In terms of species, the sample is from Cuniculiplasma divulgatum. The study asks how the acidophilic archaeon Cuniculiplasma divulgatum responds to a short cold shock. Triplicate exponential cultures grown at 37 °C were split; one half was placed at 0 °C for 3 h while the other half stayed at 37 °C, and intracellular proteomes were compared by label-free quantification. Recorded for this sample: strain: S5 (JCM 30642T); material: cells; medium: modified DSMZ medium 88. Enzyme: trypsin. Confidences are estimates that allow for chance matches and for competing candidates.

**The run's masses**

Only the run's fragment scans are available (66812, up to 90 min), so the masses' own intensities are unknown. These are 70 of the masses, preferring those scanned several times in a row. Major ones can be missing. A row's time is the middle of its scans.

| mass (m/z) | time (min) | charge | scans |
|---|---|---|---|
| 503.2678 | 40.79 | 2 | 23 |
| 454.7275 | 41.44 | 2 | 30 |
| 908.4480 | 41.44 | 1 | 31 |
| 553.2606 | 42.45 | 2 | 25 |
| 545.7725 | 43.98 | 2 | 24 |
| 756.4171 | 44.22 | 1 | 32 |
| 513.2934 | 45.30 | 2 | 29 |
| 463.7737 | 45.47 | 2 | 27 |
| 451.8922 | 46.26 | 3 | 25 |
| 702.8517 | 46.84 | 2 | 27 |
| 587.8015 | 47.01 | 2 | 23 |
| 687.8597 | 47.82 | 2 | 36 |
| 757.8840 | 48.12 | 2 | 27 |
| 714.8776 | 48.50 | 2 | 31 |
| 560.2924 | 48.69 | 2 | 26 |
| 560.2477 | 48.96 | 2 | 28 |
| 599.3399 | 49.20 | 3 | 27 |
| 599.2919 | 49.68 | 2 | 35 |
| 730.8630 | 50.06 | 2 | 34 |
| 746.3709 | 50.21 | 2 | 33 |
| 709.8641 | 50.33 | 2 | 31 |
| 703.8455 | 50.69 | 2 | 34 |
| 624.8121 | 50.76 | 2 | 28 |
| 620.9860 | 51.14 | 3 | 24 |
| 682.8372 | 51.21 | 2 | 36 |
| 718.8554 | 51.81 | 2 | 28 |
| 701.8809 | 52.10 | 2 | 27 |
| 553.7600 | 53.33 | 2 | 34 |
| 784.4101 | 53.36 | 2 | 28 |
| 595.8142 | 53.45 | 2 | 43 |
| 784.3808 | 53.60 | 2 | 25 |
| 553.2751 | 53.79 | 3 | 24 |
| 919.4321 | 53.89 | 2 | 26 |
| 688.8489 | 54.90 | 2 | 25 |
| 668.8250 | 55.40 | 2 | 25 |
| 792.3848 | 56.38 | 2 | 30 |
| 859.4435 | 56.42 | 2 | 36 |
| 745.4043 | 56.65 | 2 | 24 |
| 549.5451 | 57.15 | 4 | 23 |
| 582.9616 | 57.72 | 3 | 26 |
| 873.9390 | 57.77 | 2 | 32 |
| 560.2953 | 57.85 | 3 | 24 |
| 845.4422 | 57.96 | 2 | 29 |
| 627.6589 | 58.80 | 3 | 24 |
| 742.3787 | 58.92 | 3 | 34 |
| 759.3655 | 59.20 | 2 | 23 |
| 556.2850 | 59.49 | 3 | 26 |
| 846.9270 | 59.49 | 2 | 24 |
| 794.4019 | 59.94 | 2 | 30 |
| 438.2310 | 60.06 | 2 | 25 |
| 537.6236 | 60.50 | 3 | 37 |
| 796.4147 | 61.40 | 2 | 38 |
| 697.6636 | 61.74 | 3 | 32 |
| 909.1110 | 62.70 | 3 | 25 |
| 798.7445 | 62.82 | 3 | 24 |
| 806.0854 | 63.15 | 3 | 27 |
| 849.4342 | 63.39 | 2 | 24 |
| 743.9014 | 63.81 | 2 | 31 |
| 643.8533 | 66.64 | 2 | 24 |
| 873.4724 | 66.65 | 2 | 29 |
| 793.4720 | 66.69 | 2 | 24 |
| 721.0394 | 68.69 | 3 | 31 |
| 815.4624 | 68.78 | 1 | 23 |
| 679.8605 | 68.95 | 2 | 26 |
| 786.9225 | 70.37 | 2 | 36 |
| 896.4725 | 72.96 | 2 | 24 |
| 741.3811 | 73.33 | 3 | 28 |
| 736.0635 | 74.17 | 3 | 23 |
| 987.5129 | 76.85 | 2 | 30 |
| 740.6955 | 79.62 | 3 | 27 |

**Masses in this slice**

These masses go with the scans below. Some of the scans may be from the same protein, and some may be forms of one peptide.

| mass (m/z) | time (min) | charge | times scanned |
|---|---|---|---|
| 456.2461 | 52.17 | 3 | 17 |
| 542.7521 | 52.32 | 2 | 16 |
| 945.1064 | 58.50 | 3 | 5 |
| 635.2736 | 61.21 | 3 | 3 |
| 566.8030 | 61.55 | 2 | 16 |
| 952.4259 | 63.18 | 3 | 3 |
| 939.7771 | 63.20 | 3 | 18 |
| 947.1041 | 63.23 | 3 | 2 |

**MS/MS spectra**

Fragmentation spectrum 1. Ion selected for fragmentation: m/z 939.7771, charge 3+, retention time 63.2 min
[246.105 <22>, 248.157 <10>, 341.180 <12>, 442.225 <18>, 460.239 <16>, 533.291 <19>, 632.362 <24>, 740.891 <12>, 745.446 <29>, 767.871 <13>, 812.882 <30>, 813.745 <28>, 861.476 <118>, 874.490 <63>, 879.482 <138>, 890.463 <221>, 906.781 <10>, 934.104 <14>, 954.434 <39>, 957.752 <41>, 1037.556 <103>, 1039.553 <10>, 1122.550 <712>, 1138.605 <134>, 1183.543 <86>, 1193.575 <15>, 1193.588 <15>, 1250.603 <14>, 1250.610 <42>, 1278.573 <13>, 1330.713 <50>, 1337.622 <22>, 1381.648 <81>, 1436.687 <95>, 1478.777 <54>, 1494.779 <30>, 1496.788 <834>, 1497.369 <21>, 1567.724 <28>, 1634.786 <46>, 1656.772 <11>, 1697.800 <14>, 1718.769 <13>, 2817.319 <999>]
Candidate: LATPANWQEGDPGVMGAPGTLEESYAR (about even, 60%); other (about even, 40%)
Protein: Peroxiredoxin (CPM_1688, A0A1N5W8P0), if the peptide is right
What each peak is:
p-NH3 3+: 934.104
y(10): 1122.550
b(11): 1183.543
y(11): 1193.575
y(12): 1250.603
b(13): 1337.622
y(13): 1381.648
b(14): 1436.687
b(15): 1567.724
y(16): 1634.786
p: 2817.319

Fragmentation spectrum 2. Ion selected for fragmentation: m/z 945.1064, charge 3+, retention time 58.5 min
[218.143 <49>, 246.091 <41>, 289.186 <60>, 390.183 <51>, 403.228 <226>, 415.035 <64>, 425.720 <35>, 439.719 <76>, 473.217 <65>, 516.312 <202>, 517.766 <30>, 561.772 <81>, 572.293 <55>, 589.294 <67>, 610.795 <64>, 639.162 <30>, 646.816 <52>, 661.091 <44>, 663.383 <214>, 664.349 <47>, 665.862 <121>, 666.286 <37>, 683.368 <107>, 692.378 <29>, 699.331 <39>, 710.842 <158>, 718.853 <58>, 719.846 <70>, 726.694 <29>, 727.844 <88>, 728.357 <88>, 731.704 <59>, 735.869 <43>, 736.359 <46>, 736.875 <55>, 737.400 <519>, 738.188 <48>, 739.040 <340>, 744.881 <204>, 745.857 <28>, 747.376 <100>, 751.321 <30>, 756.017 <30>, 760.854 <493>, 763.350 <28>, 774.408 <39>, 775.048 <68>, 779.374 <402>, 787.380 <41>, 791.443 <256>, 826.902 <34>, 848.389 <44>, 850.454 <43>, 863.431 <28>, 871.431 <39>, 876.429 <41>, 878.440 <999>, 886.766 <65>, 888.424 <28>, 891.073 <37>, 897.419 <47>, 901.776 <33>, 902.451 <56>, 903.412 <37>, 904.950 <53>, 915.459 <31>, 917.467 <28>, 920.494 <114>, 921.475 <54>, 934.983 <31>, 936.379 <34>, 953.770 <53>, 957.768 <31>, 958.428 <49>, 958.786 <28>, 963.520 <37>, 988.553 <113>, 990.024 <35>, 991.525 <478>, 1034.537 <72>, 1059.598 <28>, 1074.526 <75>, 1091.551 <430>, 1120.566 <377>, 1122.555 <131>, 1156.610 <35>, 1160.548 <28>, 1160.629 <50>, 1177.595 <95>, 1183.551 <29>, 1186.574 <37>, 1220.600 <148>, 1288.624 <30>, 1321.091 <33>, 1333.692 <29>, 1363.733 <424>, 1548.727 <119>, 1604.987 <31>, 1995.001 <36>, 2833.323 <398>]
Candidate: LATPANWQEGDPGVM[Oxidation]GAPGTLEESYAR (about even, 60%); other (about even, 40%)
Protein: Peroxiredoxin (CPM_1688, A0A1N5W8P0), if the peptide is right
What each peak is:
y(10) 2+: 561.772
y(13) 2+: 699.331
y(18)-NH3 2+: 903.412
y(10): 1122.555
b(11): 1183.551
p: 2833.323

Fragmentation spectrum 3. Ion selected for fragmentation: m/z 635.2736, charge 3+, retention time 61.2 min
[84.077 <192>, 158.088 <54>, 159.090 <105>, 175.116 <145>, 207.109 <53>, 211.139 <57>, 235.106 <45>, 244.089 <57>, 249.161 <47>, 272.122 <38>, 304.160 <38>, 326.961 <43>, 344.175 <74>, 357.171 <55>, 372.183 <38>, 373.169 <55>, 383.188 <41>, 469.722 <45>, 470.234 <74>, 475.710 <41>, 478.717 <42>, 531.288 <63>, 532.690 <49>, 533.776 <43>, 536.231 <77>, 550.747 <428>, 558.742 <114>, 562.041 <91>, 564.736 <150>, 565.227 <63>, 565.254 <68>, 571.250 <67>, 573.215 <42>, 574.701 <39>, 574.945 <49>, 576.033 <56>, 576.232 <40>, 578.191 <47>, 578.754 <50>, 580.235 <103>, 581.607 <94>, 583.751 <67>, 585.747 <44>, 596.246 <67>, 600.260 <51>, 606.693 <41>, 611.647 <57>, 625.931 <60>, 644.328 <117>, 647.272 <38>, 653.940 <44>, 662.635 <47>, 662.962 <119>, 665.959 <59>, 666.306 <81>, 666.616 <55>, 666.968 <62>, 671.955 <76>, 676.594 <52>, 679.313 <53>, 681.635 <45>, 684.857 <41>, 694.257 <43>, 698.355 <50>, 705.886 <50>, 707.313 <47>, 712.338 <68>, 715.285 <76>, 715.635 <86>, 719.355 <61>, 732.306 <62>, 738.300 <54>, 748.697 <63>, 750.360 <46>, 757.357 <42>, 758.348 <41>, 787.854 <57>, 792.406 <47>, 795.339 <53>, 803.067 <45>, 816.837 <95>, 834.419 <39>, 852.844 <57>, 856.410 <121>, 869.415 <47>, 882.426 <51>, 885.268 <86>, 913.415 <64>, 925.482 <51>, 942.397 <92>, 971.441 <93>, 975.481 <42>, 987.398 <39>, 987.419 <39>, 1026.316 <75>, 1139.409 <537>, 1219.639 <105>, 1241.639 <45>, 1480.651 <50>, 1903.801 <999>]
Candidate: unidentified

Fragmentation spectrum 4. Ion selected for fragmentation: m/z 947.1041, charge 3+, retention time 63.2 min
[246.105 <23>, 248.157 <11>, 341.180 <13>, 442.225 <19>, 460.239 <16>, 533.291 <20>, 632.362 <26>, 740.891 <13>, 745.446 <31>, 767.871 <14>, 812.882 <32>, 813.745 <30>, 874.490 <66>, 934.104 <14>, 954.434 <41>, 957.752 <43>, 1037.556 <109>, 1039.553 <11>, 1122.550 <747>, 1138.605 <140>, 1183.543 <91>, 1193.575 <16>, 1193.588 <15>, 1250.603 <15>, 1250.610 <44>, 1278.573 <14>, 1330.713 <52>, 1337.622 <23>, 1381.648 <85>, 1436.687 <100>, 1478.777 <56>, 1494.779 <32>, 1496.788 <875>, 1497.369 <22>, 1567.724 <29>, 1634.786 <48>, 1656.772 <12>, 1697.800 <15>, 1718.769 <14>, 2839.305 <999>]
Candidate: unassigned

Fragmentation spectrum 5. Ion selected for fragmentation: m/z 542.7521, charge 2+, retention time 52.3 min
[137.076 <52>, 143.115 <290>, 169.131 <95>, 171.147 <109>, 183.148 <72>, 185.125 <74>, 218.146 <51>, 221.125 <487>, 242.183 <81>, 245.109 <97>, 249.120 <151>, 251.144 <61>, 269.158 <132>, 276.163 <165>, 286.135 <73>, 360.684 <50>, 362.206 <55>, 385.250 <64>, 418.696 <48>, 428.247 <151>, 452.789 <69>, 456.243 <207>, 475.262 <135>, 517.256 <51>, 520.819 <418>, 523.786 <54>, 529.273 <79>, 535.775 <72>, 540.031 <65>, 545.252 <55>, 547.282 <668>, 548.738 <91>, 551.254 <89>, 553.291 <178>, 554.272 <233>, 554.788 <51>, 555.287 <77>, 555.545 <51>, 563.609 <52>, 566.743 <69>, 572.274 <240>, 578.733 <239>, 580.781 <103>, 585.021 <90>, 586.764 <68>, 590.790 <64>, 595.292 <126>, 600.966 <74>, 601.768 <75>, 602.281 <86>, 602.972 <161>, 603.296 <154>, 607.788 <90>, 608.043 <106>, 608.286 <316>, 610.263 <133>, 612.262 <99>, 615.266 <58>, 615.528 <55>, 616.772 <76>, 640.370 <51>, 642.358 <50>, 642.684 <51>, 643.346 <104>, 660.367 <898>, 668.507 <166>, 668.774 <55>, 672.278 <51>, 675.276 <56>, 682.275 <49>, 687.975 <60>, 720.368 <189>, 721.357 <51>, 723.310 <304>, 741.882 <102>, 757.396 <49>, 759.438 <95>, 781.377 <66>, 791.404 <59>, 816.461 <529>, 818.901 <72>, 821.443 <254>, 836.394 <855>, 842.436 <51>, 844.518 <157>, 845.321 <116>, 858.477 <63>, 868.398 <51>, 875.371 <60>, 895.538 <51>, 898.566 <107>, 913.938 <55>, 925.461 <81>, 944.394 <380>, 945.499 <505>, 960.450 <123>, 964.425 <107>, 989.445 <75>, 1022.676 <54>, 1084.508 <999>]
Candidate: TFIDGFNDR (highly likely, 90%)
Protein: threonine ammonia-lyase (CPM_0210, A0A1R4A564)
What each peak is:
a(2): 221.125
b(2): 249.120
b(3): 362.206
y(7) 2+: 418.696
y(4): 551.254
y(5): 608.286
y(6): 723.310
y(7): 836.394

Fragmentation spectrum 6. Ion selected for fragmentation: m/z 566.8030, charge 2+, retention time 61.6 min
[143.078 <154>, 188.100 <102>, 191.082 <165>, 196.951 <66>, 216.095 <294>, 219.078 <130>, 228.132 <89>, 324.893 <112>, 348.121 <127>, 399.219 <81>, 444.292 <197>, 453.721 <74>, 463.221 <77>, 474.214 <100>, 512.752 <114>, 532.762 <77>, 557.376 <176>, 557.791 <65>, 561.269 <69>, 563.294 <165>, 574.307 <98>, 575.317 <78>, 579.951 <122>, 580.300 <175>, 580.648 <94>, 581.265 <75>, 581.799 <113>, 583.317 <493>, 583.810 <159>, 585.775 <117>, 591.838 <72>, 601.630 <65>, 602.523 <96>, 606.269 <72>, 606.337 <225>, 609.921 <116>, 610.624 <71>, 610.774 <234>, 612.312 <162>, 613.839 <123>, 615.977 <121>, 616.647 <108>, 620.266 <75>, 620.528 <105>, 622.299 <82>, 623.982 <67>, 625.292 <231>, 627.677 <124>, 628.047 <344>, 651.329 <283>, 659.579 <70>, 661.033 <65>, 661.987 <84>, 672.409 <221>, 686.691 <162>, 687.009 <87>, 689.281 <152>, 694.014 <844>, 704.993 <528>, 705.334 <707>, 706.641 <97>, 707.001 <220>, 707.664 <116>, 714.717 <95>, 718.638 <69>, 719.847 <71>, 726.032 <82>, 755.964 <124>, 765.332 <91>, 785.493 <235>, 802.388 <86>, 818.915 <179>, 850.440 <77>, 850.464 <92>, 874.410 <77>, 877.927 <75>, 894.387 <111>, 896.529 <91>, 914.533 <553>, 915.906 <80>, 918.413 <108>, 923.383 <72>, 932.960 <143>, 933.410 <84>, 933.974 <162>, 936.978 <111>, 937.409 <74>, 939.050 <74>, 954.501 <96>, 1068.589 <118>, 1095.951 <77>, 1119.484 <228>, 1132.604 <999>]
Candidate: SMEIDLGLVR (highly likely, 90%)
Protein: threonine ammonia-lyase (CPM_0210, A0A1R4A564)
What each peak is:
a(2): 191.082
b(2): 219.078
b(3): 348.121
y(4): 444.292
y(5): 557.376
p-H2O 2+: 557.791
y(6): 672.409
y(7): 785.493
y(8)-H2O: 896.529
y(8): 914.533
p: 1132.604

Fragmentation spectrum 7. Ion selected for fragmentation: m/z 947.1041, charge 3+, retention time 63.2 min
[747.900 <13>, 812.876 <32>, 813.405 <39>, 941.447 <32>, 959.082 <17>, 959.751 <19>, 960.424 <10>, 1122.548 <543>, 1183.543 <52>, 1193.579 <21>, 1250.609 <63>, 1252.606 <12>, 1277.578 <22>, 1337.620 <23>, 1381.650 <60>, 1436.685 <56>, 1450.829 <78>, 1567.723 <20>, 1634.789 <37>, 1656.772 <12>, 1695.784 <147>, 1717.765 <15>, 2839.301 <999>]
Candidate: not identified

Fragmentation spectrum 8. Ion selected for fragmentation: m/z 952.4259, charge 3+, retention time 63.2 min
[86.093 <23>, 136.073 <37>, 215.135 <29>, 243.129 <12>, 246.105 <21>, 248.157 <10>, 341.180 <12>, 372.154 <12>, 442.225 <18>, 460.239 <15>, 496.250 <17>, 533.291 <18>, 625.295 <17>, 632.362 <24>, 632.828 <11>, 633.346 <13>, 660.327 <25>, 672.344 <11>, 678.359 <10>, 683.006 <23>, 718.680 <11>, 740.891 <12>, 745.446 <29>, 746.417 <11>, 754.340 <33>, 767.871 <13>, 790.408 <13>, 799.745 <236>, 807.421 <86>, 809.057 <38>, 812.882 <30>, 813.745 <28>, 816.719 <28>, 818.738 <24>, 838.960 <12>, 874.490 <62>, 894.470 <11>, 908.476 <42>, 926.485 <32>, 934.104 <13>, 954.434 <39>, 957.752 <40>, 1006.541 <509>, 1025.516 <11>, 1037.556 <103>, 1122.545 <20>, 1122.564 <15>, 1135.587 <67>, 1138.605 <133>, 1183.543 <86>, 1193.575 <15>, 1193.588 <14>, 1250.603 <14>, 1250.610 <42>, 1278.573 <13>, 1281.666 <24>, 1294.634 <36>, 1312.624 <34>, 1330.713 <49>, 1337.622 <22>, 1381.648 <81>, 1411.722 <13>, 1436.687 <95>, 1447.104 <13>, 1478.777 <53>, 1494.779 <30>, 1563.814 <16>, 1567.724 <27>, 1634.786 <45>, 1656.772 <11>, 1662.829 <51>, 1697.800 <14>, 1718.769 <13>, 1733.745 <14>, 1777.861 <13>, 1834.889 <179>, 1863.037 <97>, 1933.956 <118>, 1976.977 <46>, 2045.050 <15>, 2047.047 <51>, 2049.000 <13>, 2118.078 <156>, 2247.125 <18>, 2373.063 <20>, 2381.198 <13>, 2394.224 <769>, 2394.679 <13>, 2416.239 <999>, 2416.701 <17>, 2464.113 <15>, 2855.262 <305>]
Candidate: LATPANWQEGDPGVMGAPGTLEESYAR plus a calcium ion in place of two protons (+37.947 Da), site not determined (about even, 40%); other (about even, 60%)
Protein: Peroxiredoxin (CPM_1688, A0A1N5W8P0), if the peptide is right
What each peak is:
imm Y: 136.073
y(4): 496.250
y(5): 625.295
y(6): 754.340
y(10): 1122.545
y(11): 1193.575
y(12): 1250.603
y(13): 1381.648
y(16): 1634.786
b(17): 1733.745
p: 2855.262

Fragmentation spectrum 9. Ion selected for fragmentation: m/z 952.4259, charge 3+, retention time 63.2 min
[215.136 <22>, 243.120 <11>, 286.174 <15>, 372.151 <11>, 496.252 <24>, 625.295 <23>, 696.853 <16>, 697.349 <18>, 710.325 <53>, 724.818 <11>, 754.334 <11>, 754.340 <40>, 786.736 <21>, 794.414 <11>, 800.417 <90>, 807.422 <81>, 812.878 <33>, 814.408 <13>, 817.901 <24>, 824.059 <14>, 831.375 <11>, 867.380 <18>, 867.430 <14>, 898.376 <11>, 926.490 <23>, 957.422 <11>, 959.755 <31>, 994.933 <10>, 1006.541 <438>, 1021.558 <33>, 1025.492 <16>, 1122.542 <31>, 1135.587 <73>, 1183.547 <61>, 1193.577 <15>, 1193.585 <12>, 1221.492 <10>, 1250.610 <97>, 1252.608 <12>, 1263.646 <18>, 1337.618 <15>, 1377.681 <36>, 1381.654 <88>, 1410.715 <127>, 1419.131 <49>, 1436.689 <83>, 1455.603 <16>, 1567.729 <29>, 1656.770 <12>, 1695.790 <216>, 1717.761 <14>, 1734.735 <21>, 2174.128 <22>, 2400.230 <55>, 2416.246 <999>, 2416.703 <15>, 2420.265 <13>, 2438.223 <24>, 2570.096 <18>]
Candidate: LATPANWQEGDPGVMGAPGTLEESYAR with a calcium ion in place of two protons (+37.947 Da) (unlocalised) (about even, 40%); other (about even, 60%)
Protein: Peroxiredoxin (CPM_1688, A0A1N5W8P0), if the peptide is right
What each peak is:
b(3): 286.174
y(4): 496.252
y(5): 625.295
y(6): 754.334
y(16) 2+: 817.901
y(7): 867.430
y(9): 1025.492
y(10): 1122.542
y(11): 1193.577
b(11): 1221.492
y(12): 1250.610
y(13): 1381.654
y(24): 2570.096

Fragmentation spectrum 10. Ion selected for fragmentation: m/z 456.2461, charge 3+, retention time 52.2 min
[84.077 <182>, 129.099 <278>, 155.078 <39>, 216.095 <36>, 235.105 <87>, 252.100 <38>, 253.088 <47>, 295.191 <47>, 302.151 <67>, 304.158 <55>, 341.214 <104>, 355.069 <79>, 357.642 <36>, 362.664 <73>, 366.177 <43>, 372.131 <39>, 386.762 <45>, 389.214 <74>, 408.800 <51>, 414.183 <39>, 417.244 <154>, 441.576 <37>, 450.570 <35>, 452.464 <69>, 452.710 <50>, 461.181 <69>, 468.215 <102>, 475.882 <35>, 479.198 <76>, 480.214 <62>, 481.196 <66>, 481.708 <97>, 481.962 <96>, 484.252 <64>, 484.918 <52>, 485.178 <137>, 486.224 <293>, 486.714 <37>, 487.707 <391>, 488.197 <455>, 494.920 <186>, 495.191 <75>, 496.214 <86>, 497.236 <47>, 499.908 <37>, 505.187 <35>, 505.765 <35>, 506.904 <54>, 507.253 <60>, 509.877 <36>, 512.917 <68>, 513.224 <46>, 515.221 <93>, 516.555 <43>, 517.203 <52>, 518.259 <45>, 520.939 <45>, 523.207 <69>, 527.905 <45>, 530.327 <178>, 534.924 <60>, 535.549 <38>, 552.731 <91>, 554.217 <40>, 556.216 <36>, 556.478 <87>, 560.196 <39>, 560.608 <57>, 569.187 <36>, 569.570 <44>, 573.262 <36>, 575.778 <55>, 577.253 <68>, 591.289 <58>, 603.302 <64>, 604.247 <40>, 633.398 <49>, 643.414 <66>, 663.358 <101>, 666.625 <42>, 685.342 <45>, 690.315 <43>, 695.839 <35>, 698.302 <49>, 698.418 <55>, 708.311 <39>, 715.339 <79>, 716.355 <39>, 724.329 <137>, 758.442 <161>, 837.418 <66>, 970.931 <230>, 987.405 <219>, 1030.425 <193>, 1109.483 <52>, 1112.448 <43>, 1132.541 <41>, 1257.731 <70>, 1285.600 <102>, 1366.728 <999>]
Candidate: DKDHLDILLER (highly likely, 90%)
Protein: threonine ammonia-lyase (CPM_0210, A0A1R4A564)
What each peak is:
y(2): 304.158
b(6) 2+: 362.664
y(3): 417.244
p-NH3 3+: 450.570
b(4)-NH3: 479.198
b(4): 496.214
y(4): 530.327
b(5)-H2O: 591.289
y(5): 643.414
b(6): 724.329
y(6): 758.442
b(7): 837.418
p: 1366.728

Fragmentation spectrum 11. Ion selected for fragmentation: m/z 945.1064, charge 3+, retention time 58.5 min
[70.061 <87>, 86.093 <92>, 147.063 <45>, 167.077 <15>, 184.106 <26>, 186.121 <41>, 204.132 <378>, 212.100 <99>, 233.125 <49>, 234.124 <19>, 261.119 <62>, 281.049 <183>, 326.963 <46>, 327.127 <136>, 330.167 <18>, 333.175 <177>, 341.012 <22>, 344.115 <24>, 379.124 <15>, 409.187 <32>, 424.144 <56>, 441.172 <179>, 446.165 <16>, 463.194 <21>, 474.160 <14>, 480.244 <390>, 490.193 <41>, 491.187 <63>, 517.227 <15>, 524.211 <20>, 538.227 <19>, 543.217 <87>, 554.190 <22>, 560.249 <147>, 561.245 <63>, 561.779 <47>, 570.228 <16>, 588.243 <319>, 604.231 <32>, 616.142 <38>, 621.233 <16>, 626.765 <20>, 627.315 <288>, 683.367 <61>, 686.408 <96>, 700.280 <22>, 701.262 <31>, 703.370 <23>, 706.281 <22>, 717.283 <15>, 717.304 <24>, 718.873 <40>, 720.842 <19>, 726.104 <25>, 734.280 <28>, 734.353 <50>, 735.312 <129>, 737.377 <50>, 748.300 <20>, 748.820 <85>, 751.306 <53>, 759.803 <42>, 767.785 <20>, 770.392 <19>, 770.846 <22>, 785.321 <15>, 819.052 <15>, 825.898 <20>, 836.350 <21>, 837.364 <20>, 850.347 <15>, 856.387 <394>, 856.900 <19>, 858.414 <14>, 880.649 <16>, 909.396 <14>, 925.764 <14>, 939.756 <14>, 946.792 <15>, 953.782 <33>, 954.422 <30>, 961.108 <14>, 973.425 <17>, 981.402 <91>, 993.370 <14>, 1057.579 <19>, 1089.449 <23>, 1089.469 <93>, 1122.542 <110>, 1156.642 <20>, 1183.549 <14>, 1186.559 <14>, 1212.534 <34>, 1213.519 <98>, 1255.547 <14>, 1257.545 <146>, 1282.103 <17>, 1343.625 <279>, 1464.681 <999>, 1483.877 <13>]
Candidate: LATPANWQEGDPGVM[Oxidation]GAPGTLEESYAR (about even, 60%); other (about even, 40%)
Protein: Peroxiredoxin (CPM_1688, A0A1N5W8P0), if the peptide is right
What each peak is:
y(10) 2+: 561.779
y(16) 2+: 825.898
y(10): 1122.542
b(11): 1183.549

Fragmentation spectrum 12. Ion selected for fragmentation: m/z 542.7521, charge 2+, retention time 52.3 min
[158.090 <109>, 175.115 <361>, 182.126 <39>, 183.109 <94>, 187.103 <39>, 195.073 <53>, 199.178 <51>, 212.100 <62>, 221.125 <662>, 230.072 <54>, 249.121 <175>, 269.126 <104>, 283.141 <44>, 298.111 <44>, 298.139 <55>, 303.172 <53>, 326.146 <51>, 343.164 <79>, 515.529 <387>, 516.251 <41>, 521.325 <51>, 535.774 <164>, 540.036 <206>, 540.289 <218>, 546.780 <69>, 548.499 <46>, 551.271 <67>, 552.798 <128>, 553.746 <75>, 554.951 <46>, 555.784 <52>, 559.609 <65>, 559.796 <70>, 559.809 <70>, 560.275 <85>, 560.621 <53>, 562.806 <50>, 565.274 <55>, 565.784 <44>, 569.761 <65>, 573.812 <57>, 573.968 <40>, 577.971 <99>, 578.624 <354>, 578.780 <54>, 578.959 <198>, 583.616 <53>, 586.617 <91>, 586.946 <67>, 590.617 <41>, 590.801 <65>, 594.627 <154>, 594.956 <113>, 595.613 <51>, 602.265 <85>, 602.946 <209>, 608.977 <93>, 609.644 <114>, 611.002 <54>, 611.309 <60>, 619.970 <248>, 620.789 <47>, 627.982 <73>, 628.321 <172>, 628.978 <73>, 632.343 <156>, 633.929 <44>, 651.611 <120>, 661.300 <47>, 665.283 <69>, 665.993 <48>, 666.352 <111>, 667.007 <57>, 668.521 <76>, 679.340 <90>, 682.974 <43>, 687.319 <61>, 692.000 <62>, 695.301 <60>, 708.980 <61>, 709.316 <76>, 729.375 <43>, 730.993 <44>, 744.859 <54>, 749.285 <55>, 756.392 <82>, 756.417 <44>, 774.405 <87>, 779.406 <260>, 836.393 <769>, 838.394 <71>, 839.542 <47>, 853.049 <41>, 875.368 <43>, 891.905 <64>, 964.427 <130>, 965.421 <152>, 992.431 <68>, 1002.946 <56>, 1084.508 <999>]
Candidate: TFIDGFNDR (about even, 60%); other (about even, 40%)
Protein: threonine ammonia-lyase (CPM_0210, A0A1R4A564), if the peptide is right
What each peak is:
y(1)-NH3: 158.090
a(2): 221.125
b(2): 249.121
b(5)-H2O: 516.251
y(7): 836.393
p: 1084.508

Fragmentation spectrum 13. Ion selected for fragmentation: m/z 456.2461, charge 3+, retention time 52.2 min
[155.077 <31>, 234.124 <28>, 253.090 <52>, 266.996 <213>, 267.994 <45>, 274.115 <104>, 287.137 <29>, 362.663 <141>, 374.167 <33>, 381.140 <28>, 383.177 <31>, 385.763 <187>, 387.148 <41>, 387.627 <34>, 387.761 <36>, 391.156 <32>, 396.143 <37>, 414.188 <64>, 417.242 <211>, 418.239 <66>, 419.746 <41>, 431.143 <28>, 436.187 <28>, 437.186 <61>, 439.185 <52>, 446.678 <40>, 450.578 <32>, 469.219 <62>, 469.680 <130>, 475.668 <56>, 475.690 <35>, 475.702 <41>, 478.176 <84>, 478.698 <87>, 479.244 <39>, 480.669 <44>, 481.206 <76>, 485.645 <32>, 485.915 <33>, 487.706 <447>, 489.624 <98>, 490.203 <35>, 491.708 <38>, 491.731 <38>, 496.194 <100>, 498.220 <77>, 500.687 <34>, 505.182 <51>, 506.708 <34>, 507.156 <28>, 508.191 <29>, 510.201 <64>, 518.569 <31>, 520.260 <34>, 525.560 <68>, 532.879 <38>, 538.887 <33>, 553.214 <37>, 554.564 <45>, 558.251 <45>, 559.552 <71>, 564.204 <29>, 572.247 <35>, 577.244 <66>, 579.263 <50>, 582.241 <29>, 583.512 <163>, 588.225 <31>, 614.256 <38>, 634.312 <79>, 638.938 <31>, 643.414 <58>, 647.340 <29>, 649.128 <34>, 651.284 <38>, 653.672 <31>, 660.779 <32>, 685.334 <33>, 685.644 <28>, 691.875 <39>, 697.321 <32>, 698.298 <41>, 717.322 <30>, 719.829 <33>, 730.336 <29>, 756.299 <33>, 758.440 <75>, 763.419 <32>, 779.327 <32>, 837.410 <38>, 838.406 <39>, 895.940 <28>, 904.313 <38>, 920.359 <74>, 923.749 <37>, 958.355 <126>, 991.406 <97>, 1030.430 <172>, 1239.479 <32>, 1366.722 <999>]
Same precursor as scan 10 and at about the same time. The peaks in common include scan 10's b(6) 2+, b(7), y(3), y(5) and y(6).
Candidate: DKDHLDILLER (highly likely, 90%)
Protein: threonine ammonia-lyase (CPM_0210, A0A1R4A564)
What each peak is:
y(2)-NH3: 287.137
b(6) 2+: 362.663
y(3): 417.242
p-NH3 3+: 450.578
y(5): 643.414
y(6): 758.440
b(7): 837.410
b(7) 13C: 838.406
p: 1366.722

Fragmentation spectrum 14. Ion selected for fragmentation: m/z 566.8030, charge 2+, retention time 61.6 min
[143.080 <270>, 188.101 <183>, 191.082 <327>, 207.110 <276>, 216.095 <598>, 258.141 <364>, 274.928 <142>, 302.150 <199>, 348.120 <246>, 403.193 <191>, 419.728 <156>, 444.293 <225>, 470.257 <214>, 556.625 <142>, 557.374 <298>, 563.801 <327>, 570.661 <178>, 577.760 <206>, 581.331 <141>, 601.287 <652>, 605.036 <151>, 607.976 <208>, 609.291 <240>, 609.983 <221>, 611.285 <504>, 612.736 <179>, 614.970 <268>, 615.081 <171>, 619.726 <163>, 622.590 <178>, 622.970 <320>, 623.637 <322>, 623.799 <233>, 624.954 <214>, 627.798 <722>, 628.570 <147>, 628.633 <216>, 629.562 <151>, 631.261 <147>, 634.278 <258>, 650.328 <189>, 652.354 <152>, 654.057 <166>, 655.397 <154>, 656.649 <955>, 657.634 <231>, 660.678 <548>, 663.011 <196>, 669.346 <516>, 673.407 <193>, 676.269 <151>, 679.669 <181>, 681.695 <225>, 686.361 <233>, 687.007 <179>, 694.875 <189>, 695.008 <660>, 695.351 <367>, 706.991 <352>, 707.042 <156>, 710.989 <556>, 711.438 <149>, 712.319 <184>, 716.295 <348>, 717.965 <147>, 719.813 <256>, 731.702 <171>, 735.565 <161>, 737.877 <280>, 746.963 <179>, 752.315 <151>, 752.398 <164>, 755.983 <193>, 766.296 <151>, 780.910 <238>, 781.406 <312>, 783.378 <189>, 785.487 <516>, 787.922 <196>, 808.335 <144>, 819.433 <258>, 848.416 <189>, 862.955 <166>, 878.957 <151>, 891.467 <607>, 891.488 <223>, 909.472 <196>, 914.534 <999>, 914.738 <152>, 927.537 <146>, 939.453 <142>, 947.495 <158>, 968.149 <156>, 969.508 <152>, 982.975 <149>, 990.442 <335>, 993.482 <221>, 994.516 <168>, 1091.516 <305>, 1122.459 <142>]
Same precursor as scan 6 and at about the same time. Recurring here: that scan's b(3), y(4), y(5), y(7) and y(8).
Candidate: SMEIDLGLVR (highly likely, 90%)
Protein: threonine ammonia-lyase (CPM_0210, A0A1R4A564)
What each peak is:
a(2): 191.082
b(3): 348.120
y(4): 444.293
y(5): 557.374
y(7): 785.487
y(8): 914.534

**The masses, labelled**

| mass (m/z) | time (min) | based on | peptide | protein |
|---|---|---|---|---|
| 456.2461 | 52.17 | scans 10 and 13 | DKDHLDILLER | threonine ammonia-lyase (A0A1R4A564) |
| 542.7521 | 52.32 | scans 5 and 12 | TFIDGFNDR | threonine ammonia-lyase (A0A1R4A564) |
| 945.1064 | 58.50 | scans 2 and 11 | LATPANWQEGDPGVM[Oxidation]GAPGTLEESYAR (uncertain) | Peroxiredoxin (A0A1N5W8P0), if the peptide is right |
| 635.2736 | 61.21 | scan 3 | unknown | - |
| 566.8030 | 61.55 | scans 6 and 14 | SMEIDLGLVR | threonine ammonia-lyase (A0A1R4A564) |
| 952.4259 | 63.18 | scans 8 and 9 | LATPANWQEGDPGVMGAPGTLEESYAR + a calcium ion in place of two protons (+37.947 Da) (site open) (only a guess) | Peroxiredoxin (A0A1N5W8P0), if the peptide is right |
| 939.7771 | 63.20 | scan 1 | LATPANWQEGDPGVMGAPGTLEESYAR (uncertain) | Peroxiredoxin (A0A1N5W8P0), if the peptide is right |
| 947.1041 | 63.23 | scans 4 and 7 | unknown | - |

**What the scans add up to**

- Scans 5, 6, 10, 13 and 14: 3 peptides of threonine ammonia-lyase (CPM_0210, A0A1R4A564). These scans cover residues 147-155, 323-332 and 385-395 of its 408 residues. Scan 12 may belong here too.